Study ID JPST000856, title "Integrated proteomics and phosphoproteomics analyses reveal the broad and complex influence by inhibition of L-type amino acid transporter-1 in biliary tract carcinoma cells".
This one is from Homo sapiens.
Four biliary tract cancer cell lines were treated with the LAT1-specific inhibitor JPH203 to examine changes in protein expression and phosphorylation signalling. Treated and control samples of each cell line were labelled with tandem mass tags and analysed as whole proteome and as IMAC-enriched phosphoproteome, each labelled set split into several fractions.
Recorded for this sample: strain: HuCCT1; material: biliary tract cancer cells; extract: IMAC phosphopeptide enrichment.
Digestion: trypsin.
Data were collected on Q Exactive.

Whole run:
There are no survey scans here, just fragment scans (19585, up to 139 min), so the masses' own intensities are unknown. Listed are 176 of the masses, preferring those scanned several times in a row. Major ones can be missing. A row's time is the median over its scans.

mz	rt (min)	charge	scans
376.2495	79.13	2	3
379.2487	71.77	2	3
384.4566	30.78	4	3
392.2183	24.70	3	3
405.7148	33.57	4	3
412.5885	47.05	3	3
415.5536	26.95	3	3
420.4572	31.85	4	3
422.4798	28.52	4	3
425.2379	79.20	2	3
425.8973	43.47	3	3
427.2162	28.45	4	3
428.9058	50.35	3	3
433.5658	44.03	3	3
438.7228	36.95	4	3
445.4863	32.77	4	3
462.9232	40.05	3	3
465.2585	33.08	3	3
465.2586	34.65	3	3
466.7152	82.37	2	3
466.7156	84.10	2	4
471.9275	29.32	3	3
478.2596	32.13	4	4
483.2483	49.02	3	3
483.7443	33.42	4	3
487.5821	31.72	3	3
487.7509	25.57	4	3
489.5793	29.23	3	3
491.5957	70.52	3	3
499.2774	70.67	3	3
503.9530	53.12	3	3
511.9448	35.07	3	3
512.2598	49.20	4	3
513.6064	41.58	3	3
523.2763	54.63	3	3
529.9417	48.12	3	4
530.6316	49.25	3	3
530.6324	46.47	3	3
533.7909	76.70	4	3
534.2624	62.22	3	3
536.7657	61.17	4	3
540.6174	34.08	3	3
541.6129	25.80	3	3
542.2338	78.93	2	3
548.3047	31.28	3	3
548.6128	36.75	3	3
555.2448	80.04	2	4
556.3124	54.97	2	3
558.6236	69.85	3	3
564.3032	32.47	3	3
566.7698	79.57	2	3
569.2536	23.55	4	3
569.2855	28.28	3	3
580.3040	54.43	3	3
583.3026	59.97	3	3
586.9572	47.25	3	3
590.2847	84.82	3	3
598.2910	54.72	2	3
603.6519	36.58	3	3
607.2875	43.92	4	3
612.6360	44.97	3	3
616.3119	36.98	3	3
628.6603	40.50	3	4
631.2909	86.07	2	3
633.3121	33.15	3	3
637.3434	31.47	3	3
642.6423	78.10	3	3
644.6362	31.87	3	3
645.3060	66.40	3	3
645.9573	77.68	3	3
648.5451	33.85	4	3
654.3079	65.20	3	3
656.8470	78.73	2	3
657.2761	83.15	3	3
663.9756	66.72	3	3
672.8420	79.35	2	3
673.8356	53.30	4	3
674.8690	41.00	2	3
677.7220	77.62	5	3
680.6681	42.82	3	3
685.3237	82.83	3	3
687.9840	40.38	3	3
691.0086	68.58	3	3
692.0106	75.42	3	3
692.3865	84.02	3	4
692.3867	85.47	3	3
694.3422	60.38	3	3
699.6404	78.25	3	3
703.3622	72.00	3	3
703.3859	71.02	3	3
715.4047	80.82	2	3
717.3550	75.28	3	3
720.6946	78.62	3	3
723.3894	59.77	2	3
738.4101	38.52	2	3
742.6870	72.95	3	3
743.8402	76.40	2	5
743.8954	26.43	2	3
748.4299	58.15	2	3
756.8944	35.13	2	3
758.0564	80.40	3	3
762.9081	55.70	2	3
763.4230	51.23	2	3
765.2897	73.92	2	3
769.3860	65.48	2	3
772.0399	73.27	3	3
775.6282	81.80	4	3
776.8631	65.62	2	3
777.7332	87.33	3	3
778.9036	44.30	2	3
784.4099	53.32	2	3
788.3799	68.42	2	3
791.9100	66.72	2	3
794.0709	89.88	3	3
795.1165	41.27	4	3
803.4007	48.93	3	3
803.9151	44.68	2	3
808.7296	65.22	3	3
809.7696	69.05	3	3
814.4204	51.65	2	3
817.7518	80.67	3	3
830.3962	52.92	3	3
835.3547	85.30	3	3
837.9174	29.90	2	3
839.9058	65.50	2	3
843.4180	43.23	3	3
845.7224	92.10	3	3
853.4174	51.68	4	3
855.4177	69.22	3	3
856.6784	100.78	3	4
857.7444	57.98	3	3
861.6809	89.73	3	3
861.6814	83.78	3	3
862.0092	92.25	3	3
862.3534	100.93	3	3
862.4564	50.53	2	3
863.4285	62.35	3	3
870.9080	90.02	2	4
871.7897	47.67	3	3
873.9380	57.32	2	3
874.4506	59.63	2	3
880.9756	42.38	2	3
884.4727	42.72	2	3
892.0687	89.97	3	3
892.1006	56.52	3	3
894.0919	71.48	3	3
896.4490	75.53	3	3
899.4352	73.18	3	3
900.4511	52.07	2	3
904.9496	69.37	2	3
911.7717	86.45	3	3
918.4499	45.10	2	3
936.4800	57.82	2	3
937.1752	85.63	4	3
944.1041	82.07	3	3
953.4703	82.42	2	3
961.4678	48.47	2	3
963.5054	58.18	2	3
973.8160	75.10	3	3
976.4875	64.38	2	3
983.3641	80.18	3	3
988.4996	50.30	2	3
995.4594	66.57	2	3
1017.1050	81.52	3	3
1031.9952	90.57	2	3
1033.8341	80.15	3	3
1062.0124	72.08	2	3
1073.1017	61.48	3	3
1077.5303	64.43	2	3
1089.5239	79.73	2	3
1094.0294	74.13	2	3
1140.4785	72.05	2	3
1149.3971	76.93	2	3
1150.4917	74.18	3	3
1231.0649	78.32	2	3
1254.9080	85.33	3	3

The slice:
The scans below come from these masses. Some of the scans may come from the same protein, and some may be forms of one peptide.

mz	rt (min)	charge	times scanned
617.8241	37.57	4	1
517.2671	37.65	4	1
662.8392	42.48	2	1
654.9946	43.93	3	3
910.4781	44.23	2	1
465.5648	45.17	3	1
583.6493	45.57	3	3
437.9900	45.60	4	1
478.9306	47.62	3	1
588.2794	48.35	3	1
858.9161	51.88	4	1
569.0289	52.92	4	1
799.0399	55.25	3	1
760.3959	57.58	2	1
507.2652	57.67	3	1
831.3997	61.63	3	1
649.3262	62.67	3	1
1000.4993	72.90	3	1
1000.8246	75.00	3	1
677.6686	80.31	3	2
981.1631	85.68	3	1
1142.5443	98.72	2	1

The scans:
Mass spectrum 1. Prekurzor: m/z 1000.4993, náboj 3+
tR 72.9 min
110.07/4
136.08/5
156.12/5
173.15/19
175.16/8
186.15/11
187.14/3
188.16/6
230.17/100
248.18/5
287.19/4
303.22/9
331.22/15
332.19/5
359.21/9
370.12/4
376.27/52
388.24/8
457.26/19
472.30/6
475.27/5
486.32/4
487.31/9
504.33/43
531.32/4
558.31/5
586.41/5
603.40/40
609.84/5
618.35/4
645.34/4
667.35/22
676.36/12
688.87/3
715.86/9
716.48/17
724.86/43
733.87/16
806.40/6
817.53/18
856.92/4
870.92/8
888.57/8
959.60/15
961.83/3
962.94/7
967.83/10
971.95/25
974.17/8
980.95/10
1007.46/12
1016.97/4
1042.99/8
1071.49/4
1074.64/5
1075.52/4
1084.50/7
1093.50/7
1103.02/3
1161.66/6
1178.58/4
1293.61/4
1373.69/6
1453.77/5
Best hit: (+229.16)-TGST(+79.97)SSK(+229.16)EDDYESDAATIVQK(+229.16) [tentative, 45%] or (+229.16)-TGSTS(+79.97)SK(+229.16)EDDYESDAATIVQK(+229.16) [doubtful, 25%] or (+229.16)-TGS(+79.97)TSSK(+229.16)EDDYESDAATIVQK(+229.16) [doubtful, 15%] or (+229.16)-TGSTSS(+79.97)K(+229.16)EDDYESDAATIVQK(+229.16) [doubtful, 10%]
The peaks do not settle the modification site.
Peak labels, taking the likeliest candidate: y1 (376.27) | y2 (504.33) | y3 (603.40) | y4 (716.48) | y5 (817.53) | y6 (888.57) | y7 (959.60) | y8 (1074.64) | y9 (1161.66) | y11 (1453.77) | b1 (331.22) | b2 (388.24) | b3 (475.27) | y2-18 (486.32) | y2-17 (487.31) | b3-18 (457.26) | b4-98 (558.31) | b5-98 (645.34) | b8-98^2 (609.84) | b9-98^2 (667.35) | b10-98^2 (724.86) | b11-98^2 (806.40) | b12-98^2 (870.92) | b14-98^2 (971.95) | b15-98^2 (1007.46) | b16-98^2 (1042.99) | b17-98^2 (1093.50) | a1 (303.22) | prec-98^3 (967.83) | imm(Y) (136.08) | intact tag (230.17)

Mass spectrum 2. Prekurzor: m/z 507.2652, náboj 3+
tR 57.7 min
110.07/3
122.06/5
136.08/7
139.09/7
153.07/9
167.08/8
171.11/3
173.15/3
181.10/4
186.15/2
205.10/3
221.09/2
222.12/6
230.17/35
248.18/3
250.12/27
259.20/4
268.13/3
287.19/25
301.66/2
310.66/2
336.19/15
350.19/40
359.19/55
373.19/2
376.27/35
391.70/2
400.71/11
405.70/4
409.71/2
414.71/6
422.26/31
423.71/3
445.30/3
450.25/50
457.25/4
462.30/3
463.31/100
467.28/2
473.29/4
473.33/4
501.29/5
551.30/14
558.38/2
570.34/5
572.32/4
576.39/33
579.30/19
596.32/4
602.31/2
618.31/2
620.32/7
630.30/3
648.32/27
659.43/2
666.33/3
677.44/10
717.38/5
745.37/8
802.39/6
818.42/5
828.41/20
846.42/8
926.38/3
Best hit: (+229.16)-GYES(+79.97)PTLSK(+229.16) [confident, 99%]
Peak labels: y1 (376.27) | y2 (463.31) | y3 (576.39) | y4 (677.44) | b1 (287.19) | b2 (450.25) | b3 (579.30) | y2-18 (445.30) | y3-18 (558.38) | y4-18 (659.43) | b4-98 (648.32) | b5-98 (745.37) | b6-98 (846.42) | b6-18 (926.38) | a1 (259.20) | a2 (422.26) | a3 (551.30) | imm(Y) (136.08) | intact tag (230.17)

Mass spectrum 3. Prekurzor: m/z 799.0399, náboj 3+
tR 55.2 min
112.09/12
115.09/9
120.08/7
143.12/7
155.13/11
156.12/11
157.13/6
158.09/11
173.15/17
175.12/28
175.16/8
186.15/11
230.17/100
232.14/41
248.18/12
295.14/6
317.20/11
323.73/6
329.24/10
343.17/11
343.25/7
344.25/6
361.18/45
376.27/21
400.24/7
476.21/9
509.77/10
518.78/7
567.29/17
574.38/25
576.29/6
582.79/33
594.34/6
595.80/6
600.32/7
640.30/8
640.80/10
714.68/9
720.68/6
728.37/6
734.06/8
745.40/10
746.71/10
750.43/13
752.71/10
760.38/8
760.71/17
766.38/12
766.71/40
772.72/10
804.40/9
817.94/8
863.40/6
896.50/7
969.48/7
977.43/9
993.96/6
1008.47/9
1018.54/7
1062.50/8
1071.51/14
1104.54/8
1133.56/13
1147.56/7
Best hit: (+229.16)-SK(+229.16)S(+79.97)C(+57.02)DDGLNTFRDEGR [fairly confident, 85%] or (+229.16)-S(+79.97)K(+229.16)SC(+57.02)DDGLNTFRDEGR [doubtful, 15%]
The peaks do not settle the modification site.
Peak labels, taking the likeliest candidate: y1 (175.12) | y2 (232.14) | y3 (361.18) | y4 (476.21) | y10^2 (582.79) | y11^2 (640.30) | b1 (317.20) | y1-17 (158.09) | y3-18 (343.17) | y7-17 (863.40) | y10-17 (1147.56) | b5-98 (1018.54) | b5-98^2 (509.77) | b6-98 (1133.56) | b6-98^2 (567.29) | b7-98^2 (595.80) | prec-98^3 (766.38) | imm(R-17) (112.09) | imm(F) (120.08) | intact tag (230.17) | y11^2 iso1 (640.80)

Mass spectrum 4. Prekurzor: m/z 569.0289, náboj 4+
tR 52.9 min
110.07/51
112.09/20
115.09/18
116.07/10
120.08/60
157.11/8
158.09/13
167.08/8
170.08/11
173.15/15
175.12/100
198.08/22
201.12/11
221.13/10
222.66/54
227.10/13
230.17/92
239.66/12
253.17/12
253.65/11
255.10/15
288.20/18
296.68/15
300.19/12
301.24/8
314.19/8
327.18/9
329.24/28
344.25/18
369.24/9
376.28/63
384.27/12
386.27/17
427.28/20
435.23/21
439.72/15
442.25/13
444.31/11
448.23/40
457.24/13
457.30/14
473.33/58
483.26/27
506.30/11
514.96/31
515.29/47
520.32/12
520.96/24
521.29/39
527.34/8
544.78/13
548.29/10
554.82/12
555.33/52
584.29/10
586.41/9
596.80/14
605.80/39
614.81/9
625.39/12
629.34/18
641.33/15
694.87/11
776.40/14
Best hit: (+229.16)-RHS(+79.97)TSDLSDATFSDIRR [leaning, 75%] or (+229.16)-RHSTS(+79.97)DLSDATFSDIRR [doubtful, 15%] or (+229.16)-RHST(+79.97)SDLSDATFSDIRR [doubtful, 5%]
The peaks do not settle the modification site.
Peak labels, taking the likeliest candidate: y1 (175.12) | y3 (444.31) | y3^2 (222.66) | y8^2 (483.26) | y10^2 (584.29) | b1 (386.27) | y1-18 (157.11) | y1-17 (158.09) | y2-17 (314.19) | y3-17 (427.28) | y5-17 (629.34) | y6-17 (776.40) | b2-17 (506.30) | b2-18^2 (253.17) | b2-17^2 (253.65) | b3-98^2 (296.68) | b6-98^2 (448.23) | b8-98^2 (548.29) | b9-98^2 (605.80) | b10-98^2 (641.33) | imm(H) (110.07) | imm(R-17) (112.09) | imm(F) (120.08) | intact tag (230.17)

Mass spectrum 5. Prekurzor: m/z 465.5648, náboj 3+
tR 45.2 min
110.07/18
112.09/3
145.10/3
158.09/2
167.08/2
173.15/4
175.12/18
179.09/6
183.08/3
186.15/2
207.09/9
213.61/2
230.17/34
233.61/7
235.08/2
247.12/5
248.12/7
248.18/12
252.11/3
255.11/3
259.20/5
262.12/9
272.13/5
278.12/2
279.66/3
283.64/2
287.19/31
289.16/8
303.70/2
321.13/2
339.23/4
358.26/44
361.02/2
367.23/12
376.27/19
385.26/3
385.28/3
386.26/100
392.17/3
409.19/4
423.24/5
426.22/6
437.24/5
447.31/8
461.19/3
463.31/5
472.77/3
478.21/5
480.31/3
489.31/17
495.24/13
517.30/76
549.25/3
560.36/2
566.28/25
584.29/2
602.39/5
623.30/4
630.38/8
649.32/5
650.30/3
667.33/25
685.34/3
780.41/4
Best hit: (+229.16)-GVMITAS(+79.97)HNR [confident, 99%]
Peak labels: y1 (175.12) | y2 (289.16) | y3 (426.22) | y3^2 (213.61) | b1 (287.19) | b2 (386.26) | b3 (517.30) | b4 (630.38) | y1-17 (158.09) | y2-17 (272.13) | y3-17 (409.19) | y4-98 (495.24) | y4-98^2 (248.12) | y5-98 (566.28) | y5-98^2 (283.64) | y6-98 (667.33) | y7-98 (780.41) | a1 (259.20) | a2 (358.26) | a3 (489.31) | a4 (602.39) | int(HN) (252.11) | imm(H) (110.07) | imm(R-17) (112.09) | intact tag (230.17)

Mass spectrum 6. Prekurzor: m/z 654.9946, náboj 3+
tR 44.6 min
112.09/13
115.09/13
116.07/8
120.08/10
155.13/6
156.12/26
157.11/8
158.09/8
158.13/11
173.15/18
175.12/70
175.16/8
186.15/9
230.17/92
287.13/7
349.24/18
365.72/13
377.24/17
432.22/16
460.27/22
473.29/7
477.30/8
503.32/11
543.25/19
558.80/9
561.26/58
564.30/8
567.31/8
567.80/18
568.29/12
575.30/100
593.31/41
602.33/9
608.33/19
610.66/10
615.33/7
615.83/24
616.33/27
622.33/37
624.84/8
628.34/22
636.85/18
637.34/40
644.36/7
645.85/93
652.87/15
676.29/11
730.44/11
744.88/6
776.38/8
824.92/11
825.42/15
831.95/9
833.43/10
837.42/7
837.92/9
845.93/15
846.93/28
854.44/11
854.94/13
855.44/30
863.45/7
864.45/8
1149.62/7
Best hit: (+229.16)-FT(+79.97)DTRK(+229.16)DEQER [tentative, 55%] or (+229.16)-FTDT(+79.97)RK(+229.16)DEQER [tentative, 45%]
The peaks do not settle the modification site.
Peak labels, taking the likeliest candidate: y1 (175.12) | y3 (432.22) | y4 (561.26) | y5 (676.29) | y8^2 (645.85) | b1 (377.24) | y1-18 (157.11) | y1-17 (158.09) | y2-17 (287.13) | y4-18 (543.25) | y8-18^2 (636.85) | y8-17^2 (637.34) | y10-98^2 (744.88) | b2-98 (460.27) | b3-98 (575.30) | b7-98^2 (652.87) | a1 (349.24) | prec-98^3 (622.33) | int(K(+229.16)D) (473.29) | int(DTRK(+229.16)) (730.44) | imm(R-17) (112.09) | imm(F) (120.08) | intact tag (230.17)

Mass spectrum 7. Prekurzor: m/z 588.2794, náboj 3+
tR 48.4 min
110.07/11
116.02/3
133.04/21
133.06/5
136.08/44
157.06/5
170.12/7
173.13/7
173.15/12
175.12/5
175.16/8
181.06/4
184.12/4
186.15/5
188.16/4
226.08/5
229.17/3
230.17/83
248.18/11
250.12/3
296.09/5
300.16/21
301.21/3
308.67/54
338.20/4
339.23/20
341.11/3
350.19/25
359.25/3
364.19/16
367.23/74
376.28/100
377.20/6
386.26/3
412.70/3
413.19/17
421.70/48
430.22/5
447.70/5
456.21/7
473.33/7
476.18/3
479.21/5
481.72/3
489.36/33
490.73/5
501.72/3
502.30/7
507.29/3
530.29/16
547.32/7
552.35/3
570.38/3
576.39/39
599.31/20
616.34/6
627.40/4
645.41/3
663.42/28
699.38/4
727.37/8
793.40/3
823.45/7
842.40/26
Best hit: (+229.16)-HYS(+79.97)QDC(+57.02)SSIK(+229.16) [confident, 99%]
Peak labels: y1 (376.28) | y2 (489.36) | y3 (576.39) | y4 (663.42) | y5 (823.45) | b1 (367.23) | b1^2 (184.12) | b2 (530.29) | y1-17 (359.25) | y4-18 (645.41) | b3-98 (599.31) | b3-98^2 (300.16) | b4-98 (727.37) | b4-98^2 (364.19) | b5-98 (842.40) | b5-98^2 (421.70) | b6-98^2 (501.72) | a1 (339.23) | a2 (502.30) | imm(H) (110.07) | imm(C(cam)) (133.04) | imm(Y) (136.08) | intact tag (230.17)

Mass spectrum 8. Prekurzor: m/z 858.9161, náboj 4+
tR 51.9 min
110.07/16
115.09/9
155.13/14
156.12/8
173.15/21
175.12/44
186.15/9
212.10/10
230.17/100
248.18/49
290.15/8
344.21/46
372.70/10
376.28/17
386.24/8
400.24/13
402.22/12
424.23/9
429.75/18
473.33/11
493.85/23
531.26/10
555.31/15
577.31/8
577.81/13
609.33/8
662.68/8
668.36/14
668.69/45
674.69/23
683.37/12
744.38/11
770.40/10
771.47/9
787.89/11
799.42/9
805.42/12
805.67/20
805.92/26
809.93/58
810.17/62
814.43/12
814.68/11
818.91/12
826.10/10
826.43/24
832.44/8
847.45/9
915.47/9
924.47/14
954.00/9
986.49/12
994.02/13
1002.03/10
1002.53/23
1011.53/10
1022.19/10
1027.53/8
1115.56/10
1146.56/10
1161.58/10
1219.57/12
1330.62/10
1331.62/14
Best hit: (+229.16)-NPNQSSQVMDPPTARPTEPES(+79.97)PK(+229.16)NDR isolated at M+2 [fairly confident, 90%]
Peak labels: y1 (175.12) | y2 (290.15) | y5^2 (429.75) | b1 (344.21) | b3 (555.31) | b4 (683.37) | b5 (770.40) | b10 (1330.62) | y8-98^2 (577.31) | y16-98^2 (1002.03) | intact tag (230.17) | y8-98^2 iso1 (577.81) | y16-98^2 iso1 (1002.53) | b10 iso1 (1331.62)

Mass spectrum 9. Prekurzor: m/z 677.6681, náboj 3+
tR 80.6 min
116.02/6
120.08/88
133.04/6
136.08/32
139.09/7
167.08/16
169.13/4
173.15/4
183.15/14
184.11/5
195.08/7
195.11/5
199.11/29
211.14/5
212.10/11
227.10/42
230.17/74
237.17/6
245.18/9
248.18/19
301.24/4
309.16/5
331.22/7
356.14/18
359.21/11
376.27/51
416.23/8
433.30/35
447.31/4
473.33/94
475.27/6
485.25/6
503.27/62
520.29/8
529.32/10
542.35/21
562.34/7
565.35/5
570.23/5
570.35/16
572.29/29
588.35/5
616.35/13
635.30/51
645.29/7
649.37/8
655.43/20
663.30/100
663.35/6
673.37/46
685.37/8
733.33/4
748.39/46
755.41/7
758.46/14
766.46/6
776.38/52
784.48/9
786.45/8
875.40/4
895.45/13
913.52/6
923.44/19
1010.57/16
Best hit: (+229.16)-EGSC(+57.02)IFPEELS(+79.97)PK(+229.16) [confident, 99%]
Peak labels: y1 (376.27) | y2 (473.33) | y2^2 (237.17) | b1 (359.21) | b2 (416.23) | b3 (503.27) | b4 (663.30) | b5 (776.38) | b6 (923.44) | y3-98 (542.35) | y4-98 (655.43) | y5-98 (784.48) | y6-98 (913.52) | y7-98 (1010.57) | b3-18 (485.25) | b4-18 (645.29) | a1 (331.22) | a3 (475.27) | a4 (635.30) | a5 (748.39) | a6 (895.45) | int(PE-28) (199.11) | int(PE) (227.10) | int(PEE) (356.14) | imm(F) (120.08) | imm(C(cam)) (133.04) | intact tag (230.17)

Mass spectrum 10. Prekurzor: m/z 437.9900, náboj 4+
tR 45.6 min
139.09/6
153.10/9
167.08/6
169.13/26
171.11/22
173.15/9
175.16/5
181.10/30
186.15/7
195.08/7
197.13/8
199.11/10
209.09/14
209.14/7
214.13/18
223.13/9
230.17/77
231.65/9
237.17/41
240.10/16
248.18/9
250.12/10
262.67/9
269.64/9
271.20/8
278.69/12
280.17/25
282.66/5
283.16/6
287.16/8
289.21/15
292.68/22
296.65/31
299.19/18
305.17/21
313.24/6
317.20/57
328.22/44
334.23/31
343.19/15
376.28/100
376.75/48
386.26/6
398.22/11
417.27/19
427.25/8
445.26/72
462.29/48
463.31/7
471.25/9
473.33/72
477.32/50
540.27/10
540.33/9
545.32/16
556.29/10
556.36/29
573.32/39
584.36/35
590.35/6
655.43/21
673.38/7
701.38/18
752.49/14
Best hit: (+229.16)-SQQQPTPVT(+79.97)PK(+229.16) [confident, 99%]
Peak labels: y1 (376.28) | y2 (473.33) | y2^2 (237.17) | b1 (317.20) | b2 (445.26) | b3 (573.32) | b4 (701.38) | y3-98 (556.36) | y3-98^2 (278.69) | y4-98 (655.43) | y4-98^2 (328.22) | y5-98 (752.49) | y5-98^2 (376.75) | b2-18 (427.25) | b3-17 (556.29) | a1 (289.21) | a2 (417.27) | a3 (545.32) | a4 (673.38) | int(PV-28) (169.13) | int(PT-28) (171.11) | int(PT-18) (181.10) | int(PV) (197.13) | int(PT) (199.11) | intact tag (230.17)

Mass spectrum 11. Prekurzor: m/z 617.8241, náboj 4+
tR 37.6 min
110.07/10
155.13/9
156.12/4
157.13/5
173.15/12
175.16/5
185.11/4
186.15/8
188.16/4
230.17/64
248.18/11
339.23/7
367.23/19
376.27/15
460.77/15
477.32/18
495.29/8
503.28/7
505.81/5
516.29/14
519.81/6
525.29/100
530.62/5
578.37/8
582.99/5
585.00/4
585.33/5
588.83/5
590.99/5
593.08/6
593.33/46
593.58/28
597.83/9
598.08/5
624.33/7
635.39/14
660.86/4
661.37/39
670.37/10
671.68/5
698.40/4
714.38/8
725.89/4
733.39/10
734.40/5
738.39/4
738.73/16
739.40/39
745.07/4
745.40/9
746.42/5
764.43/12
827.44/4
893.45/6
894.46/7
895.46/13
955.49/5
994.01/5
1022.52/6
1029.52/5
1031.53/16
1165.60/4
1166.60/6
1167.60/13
Best hit: (+229.16)-HQEGK(+229.16)VS(+79.97)DEREGTTK(+229.16) [confident, 99%]
Peak labels: y1 (376.27) | y2 (477.32) | y3 (578.37) | y4 (635.39) | y5 (764.43) | y6^2 (460.77) | y7^2 (525.29) | y11^2 (894.46) | b1 (367.23) | b2 (495.29) | b3 (624.33) | b5^2 (519.81) | y5-18 (746.42) | y7-18^2 (516.29) | b8-98^2 (661.37) | b9-98^2 (725.89) | a1 (339.23) | prec-98^4 (593.33) | imm(H) (110.07) | intact tag (230.17) | prec-98^4 iso1 (593.58)

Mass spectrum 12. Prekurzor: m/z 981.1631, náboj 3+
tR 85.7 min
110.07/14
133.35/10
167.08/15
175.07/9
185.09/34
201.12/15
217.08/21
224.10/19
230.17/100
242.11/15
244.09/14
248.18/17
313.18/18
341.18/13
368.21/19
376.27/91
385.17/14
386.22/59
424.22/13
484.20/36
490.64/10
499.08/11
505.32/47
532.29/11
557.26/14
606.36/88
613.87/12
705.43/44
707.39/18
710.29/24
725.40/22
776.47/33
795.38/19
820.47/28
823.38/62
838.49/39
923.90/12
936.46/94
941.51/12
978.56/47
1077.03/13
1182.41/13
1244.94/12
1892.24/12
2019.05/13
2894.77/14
Best hit: (+229.16)-SS(+79.97)PELLPSGVTDENEVTTAVTEK(+229.16) [leaning, 75%] or (+229.16)-S(+79.97)SPELLPSGVTDENEVTTAVTEK(+229.16) [doubtful, 15%]
The peaks do not settle the modification site.
Peak labels, taking the likeliest candidate: y1 (376.27) | y2 (505.32) | y3 (606.36) | y4 (705.43) | y5 (776.47) | y7 (978.56) | b2 (484.20) | b4 (710.29) | b5 (823.38) | b6 (936.46) | b2-98 (386.22) | b5-98 (725.40) | b6-98 (838.49) | a5 (795.38) | int(PS-18) (167.08) | int(PS) (185.09) | int(VT) (201.12) | int(TD) (217.08) | int(PSG-18) (224.10) | int(PSG) (242.11) | int(EN) (244.09) | int(PSGV) (341.18) | int(PSGVTD) (557.26) | intact tag (230.17)

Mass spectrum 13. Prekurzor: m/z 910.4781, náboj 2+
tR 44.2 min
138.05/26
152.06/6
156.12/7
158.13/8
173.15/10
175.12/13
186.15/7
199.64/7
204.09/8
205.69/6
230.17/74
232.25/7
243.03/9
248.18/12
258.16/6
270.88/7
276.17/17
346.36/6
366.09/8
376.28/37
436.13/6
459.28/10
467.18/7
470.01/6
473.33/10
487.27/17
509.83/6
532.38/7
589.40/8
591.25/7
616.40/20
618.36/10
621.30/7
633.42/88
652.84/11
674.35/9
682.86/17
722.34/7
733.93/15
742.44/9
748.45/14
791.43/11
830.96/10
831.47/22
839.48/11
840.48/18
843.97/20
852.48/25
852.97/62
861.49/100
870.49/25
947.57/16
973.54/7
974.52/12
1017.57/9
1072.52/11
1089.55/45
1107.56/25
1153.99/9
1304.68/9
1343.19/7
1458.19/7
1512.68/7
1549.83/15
Best hit: (+229.16)-AGETRFT(+79.97)DTRK(+229.16) [fairly confident, 85%] or (+229.16)-AGET(+79.97)RFTDTRK(+229.16) [doubtful, 15%]
The peaks do not settle the modification site.
Peak labels, taking the likeliest candidate: y1 (376.28) | y2 (532.38) | y3 (633.42) | y4 (748.45) | b3 (487.27) | y3-17 (616.40) | y8-98^2 (618.36) | b7-98 (974.52) | b8-98 (1089.55) | a3 (459.28) | prec-98^2 (861.49) | intact tag (230.17)

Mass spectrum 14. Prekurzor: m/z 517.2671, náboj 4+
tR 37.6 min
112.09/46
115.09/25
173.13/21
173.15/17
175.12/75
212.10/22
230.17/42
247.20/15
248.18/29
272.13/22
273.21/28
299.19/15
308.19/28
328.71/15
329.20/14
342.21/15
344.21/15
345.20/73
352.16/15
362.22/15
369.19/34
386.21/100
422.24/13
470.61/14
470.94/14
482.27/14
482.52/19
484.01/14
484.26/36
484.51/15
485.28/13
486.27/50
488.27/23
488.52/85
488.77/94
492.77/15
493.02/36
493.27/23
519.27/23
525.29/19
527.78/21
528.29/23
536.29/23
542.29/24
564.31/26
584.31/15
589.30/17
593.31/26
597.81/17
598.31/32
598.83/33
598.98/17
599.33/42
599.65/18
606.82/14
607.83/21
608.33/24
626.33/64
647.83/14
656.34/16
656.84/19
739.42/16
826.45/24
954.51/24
Best hit: (+229.16)-DRRDS(+79.97)GVGASLTRPNR [confident, 99%]
Peak labels: y1 (175.12) | y3 (386.21) | y7^2 (422.24) | y9^2 (486.27) | y11^2 (564.31) | b1 (345.20) | b3^2 (329.20) | y2-17 (272.13) | y3-17 (369.19) | y4-17 (525.29) | y5-17 (626.33) | y6-17 (739.42) | y7-17 (826.45) | y9-17 (954.51) | y12-98^2 (598.83) | y13-98^2 (656.34) | b8-98^2 (527.78) | b10-98^2 (606.82) | prec-98^4 (492.77) | imm(R-17) (112.09) | intact tag (230.17) | b8-98^2 iso1 (528.29) | y13-98^2 iso1 (656.84)

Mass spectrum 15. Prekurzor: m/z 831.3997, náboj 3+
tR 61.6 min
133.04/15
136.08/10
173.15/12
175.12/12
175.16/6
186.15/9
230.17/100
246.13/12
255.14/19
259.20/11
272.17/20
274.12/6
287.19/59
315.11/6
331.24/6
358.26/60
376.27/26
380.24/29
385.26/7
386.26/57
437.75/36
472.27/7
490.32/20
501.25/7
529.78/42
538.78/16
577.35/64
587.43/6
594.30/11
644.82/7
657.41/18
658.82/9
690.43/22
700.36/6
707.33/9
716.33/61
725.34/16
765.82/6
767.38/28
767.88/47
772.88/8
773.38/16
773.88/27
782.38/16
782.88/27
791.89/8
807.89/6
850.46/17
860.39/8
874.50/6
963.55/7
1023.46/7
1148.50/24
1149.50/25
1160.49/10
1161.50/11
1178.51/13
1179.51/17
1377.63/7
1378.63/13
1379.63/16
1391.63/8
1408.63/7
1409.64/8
Best hit: (+229.16)-K(+229.16)GDDS(+79.97)DEEDLC(+57.02)ISNK(+229.16) [confident, 99%]
Peak labels: y1 (376.27) | y2 (490.32) | y3 (577.35) | y4 (690.43) | y5 (850.46) | y6 (963.55) | b1 (587.43) | b3^2 (380.24) | b4 (874.50) | b4^2 (437.75) | y1-18 (358.26) | b5-98^2 (472.27) | b6-98^2 (529.78) | b7-98^2 (594.30) | b8-98^2 (658.82) | b9-98^2 (716.33) | b10-98^2 (772.88) | imm(C(cam)) (133.04) | intact tag (230.17)

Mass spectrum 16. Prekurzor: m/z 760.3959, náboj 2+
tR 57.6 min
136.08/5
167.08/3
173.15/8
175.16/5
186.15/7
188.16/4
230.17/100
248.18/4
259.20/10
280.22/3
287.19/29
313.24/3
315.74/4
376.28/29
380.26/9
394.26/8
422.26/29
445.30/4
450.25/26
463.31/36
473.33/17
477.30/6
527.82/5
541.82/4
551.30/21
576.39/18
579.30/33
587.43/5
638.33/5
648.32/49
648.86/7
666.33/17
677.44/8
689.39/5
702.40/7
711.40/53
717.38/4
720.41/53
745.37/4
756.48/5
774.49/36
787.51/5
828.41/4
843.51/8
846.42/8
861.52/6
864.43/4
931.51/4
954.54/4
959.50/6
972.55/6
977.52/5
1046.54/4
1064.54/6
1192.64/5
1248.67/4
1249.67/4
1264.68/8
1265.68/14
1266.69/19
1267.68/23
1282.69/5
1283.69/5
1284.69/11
The same neutral mass as scan 2, at another charge and at about the same time. Recurring here: scan 2's b1, b2, b3, y1, y2, y3 and y4.
Best hit: (+229.16)-GYES(+79.97)PTLSK(+229.16) [confident, 99%]
Peak labels: y1 (376.28) | y2 (463.31) | y3 (576.39) | y4 (677.44) | y5 (774.49) | b1 (287.19) | b2 (450.25) | b3 (579.30) | y2-18 (445.30) | y5-18 (756.48) | y6-98 (843.51) | y7-98 (972.55) | b4-98 (648.32) | b5-98 (745.37) | b6-98 (846.42) | b7-98 (959.50) | b8-98 (1046.54) | a1 (259.20) | a2 (422.26) | a3 (551.30) | prec-98^2 (711.40) | imm(Y) (136.08) | intact tag (230.17)

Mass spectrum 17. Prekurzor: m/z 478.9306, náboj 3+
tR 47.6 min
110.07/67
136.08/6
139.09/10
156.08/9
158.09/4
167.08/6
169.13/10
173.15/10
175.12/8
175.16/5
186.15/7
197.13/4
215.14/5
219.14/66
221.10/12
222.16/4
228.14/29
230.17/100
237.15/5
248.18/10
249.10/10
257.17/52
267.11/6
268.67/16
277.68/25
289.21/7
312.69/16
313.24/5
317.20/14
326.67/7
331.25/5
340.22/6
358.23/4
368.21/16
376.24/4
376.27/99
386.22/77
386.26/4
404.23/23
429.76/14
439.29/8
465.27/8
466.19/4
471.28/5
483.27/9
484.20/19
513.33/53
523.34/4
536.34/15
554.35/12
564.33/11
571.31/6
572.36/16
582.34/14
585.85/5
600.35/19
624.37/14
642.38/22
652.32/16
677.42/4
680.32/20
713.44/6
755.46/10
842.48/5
Best hit: unassigned

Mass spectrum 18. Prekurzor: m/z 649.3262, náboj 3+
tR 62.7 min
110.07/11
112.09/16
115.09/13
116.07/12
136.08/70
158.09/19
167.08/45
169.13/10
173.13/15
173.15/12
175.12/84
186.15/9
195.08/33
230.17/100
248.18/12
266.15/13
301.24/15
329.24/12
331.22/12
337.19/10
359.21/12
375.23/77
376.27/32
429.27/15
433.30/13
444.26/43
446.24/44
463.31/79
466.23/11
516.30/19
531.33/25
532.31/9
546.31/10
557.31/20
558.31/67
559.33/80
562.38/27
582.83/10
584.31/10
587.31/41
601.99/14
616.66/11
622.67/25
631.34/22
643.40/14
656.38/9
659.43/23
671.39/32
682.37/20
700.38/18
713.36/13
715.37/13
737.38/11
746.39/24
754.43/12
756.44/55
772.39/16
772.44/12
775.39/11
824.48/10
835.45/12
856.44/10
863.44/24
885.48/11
Best hit: (+229.16)-VDNLTYRTS(+79.97)PDSLR [fairly confident, 85%] or (+229.16)-VDNLTYRT(+79.97)SPDSLR [doubtful, 10%]
The peaks do not settle the modification site.
Peak labels, taking the likeliest candidate: y1 (175.12) | y3 (375.23) | y5 (587.31) | b1 (329.24) | b2 (444.26) | b3 (558.31) | b4 (671.39) | b5 (772.44) | b7^2 (546.31) | y1-17 (158.09) | b5-18 (754.43) | b9-98^2 (631.34) | b11-98^2 (737.38) | a1 (301.24) | a4 (643.40) | prec-98^3 (616.66) | imm(R-17) (112.09) | imm(Y) (136.08) | intact tag (230.17)

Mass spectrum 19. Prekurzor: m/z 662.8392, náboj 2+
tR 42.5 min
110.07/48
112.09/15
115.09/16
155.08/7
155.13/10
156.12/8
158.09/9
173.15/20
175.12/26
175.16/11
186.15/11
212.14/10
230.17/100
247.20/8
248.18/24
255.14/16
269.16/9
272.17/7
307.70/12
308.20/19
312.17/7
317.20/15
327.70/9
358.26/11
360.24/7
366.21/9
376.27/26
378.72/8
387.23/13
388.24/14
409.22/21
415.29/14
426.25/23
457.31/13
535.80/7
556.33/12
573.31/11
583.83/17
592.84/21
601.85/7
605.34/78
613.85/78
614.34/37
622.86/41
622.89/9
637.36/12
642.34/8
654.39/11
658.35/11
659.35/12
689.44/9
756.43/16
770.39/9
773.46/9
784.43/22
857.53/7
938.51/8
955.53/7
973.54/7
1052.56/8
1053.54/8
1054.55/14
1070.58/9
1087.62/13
Best hit: (+229.16)-ARQS(+79.97)FPGPR [confident, 99%]
Peak labels: y1 (175.12) | y2 (272.17) | y4 (426.25) | y5 (573.31) | b2 (457.31) | y1-17 (158.09) | y2-17 (255.14) | y3-17 (312.17) | y4-17 (409.22) | y6-98 (642.34) | y7-98 (770.39) | b4-98 (654.39) | b4-98^2 (327.70) | b7-98 (955.53) | prec-98^2 (613.85) | imm(R-17) (112.09) | intact tag (230.17)

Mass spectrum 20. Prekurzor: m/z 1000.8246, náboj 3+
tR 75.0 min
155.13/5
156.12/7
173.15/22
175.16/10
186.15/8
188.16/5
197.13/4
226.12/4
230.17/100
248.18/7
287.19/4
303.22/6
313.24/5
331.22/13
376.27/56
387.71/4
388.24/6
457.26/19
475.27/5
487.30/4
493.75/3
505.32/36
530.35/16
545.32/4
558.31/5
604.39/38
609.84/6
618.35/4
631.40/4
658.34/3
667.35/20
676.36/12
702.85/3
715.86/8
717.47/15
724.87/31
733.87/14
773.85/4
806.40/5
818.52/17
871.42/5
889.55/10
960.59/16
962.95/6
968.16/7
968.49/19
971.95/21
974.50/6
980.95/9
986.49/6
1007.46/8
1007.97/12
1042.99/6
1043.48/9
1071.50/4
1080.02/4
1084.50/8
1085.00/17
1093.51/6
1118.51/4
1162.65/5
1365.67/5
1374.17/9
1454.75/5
Best hit: (+229.16)-TGST(+79.97)SSK(+229.16)EDDYESDAATIVQK(+229.16) isolated at M+1 [doubtful, 35%] or (+229.16)-TGSTS(+79.97)SK(+229.16)EDDYESDAATIVQK(+229.16) isolated at M+1 [doubtful, 25%] or (+229.16)-TGSTSS(+79.97)K(+229.16)EDDYESDAATIVQK(+229.16) isolated at M+1 [doubtful, 10%] or (+229.16)-TGS(+79.97)TSSK(+229.16)EDDYESDAATIVQK(+229.16) isolated at M+1 [doubtful, 10%]
The peaks do not settle the modification site.
Peak labels, taking the likeliest candidate: y1 (376.27) | y19^3 (871.42) | b1 (331.22) | b2 (388.24) | b3 (475.27) | b10^2 (773.85) | y2-17 (487.30) | b3-18 (457.26) | b4-98 (558.31) | b7-98^2 (545.32) | b8-98^2 (609.84) | b9-98^2 (667.35) | b10-98^2 (724.87) | b11-98^2 (806.40) | b14-98^2 (971.95) | b15-98^2 (1007.46) | b16-98^2 (1042.99) | b17-98^2 (1093.51) | a1 (303.22) | intact tag (230.17) | b15-98^2 iso1 (1007.97) | b16-98^2 iso1 (1043.48)

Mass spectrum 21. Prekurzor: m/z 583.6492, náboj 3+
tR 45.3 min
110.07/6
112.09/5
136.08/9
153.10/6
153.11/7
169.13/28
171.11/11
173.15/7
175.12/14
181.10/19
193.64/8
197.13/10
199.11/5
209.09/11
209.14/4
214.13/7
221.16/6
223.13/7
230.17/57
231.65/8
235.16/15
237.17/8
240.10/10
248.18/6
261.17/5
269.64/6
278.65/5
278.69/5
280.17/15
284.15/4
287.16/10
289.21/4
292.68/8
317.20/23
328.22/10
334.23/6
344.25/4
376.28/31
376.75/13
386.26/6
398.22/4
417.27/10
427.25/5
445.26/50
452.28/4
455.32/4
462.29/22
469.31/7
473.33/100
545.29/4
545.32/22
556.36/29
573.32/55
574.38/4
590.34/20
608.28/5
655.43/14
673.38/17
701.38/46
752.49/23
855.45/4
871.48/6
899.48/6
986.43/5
Same neutral mass as scan 10, at another charge and at about the same time. The peaks in common include scan 10's b1, b2, b3, b4, y1, y2 and y2^2.
Best hit: (+229.16)-SQQQPTPVT(+79.97)PK(+229.16) [confident, 99%]
Peak labels: y1 (376.28) | y2 (473.33) | y2^2 (237.17) | b1 (317.20) | b2 (445.26) | b3 (573.32) | b4 (701.38) | b6 (899.48) | y2-18 (455.32) | y3-98 (556.36) | y3-98^2 (278.69) | y4-98 (655.43) | y4-98^2 (328.22) | y5-98 (752.49) | y5-98^2 (376.75) | b2-18 (427.25) | a1 (289.21) | a2 (417.27) | a3 (545.32) | a4 (673.38) | a6 (871.48) | int(PV-28) (169.13) | int(PT-28) (171.11) | int(PT-18) (181.10) | int(PV) (197.13) | int(PT) (199.11) | intact tag (230.17)

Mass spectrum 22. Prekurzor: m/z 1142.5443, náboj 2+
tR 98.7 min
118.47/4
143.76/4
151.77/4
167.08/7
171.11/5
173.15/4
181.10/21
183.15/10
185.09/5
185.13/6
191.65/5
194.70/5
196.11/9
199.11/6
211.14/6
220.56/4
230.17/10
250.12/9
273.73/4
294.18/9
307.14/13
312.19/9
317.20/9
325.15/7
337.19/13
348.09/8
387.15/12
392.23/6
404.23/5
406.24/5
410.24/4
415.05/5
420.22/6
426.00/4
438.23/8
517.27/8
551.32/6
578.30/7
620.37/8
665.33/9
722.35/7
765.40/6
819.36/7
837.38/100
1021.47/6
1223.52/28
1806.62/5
Best hit: (+229.16)-SSSSSGDPSSDPLGS(+79.97)PTLLAL [leaning, 80%] or (+229.16)-SSSSSGDPSSDPLGSPT(+79.97)LLAL [doubtful, 5%]
The peaks do not settle the modification site.
Peak labels, taking the likeliest candidate: b1 (317.20) | b2 (404.23) | b4 (578.30) | b5 (665.33) | b6 (722.35) | b7 (837.38) | b9 (1021.47) | b11 (1223.52) | y2-18 (185.13) | b7-18 (819.36) | int(PTL-18) (294.18) | int(PTL) (312.19) | int(DPSS) (387.15) | intact tag (230.17)

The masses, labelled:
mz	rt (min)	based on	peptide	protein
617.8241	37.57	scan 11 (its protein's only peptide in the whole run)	(+229.16)-HQEGK(+229.16)VS(+79.97)DEREGTTK(+229.16)	GPATCH4 (rests on one peptide)
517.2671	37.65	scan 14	(+229.16)-DRRDS(+79.97)GVGASLTRPNR	STARD13
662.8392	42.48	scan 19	(+229.16)-ARQS(+79.97)FPGPR	PROSER2
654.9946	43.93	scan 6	(+229.16)-FT(+79.97)DTRK(+229.16)DEQER (site uncertain)	EEF2
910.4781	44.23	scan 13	(+229.16)-AGETRFT(+79.97)DTRK(+229.16) (site uncertain)	EEF2
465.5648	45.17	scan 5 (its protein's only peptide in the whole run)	(+229.16)-GVMITAS(+79.97)HNR	PGM2L1 (rests on one peptide)
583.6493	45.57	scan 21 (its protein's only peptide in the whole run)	(+229.16)-SQQQPTPVT(+79.97)PK(+229.16)	KAT7 (rests on one peptide)
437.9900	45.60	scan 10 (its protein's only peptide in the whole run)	(+229.16)-SQQQPTPVT(+79.97)PK(+229.16)	KAT7 (rests on one peptide)
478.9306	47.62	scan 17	unassigned	-
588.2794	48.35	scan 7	(+229.16)-HYS(+79.97)QDC(+57.02)SSIK(+229.16)	ARHGAP23
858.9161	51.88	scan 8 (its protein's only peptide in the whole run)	(+229.16)-NPNQSSQVMDPPTARPTEPES(+79.97)PK(+229.16)NDR isolated at M+2	TNIP1 (rests on one peptide)
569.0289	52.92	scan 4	(+229.16)-RHS(+79.97)TSDLSDATFSDIRR (site uncertain)	ARHGAP23
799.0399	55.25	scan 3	(+229.16)-SK(+229.16)S(+79.97)C(+57.02)DDGLNTFRDEGR (site uncertain)	ARHGAP23
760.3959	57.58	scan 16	(+229.16)-GYES(+79.97)PTLSK(+229.16)	CRYBG3
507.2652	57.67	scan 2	(+229.16)-GYES(+79.97)PTLSK(+229.16)	CRYBG3
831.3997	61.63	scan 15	(+229.16)-K(+229.16)GDDS(+79.97)DEEDLC(+57.02)ISNK(+229.16)	STARD13
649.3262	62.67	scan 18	(+229.16)-VDNLTYRTS(+79.97)PDSLR (site uncertain)	SRSF8
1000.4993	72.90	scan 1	(+229.16)-TGST(+79.97)SSK(+229.16)EDDYESDAATIVQK(+229.16) (site uncertain)	UBR4
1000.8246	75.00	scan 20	(+229.16)-TGST(+79.97)SSK(+229.16)EDDYESDAATIVQK(+229.16) isolated at M+1 (only a guess)	UBR4, if the peptide is right
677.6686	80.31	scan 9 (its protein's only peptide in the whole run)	(+229.16)-EGSC(+57.02)IFPEELS(+79.97)PK(+229.16)	PALB2 (rests on one peptide)
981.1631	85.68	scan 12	(+229.16)-SS(+79.97)PELLPSGVTDENEVTTAVTEK(+229.16) (site uncertain)	EPS15
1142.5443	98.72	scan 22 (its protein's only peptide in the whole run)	(+229.16)-SSSSSGDPSSDPLGS(+79.97)PTLLAL (site uncertain)	FOSL1 (rests on one peptide)

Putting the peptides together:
- Scans 3, 4 and 7: 3 peptides of Rho GTPase-activating protein 23 (ARHGAP23, Q9P227). These scans cover residues 596-605, 621-636 and 675-691 of its 1491 residues.
- Scans 6 and 13: 2 peptides of Elongation factor 2 (EEF2, P13639). These scans cover residues 51-66 of its 858 residues.
- Scans 14 and 15: 2 peptides of StAR-related lipid transfer protein 13 (STARD13, Q9Y3M8). These scans cover residues 129-143 and 568-583 of its 1113 residues.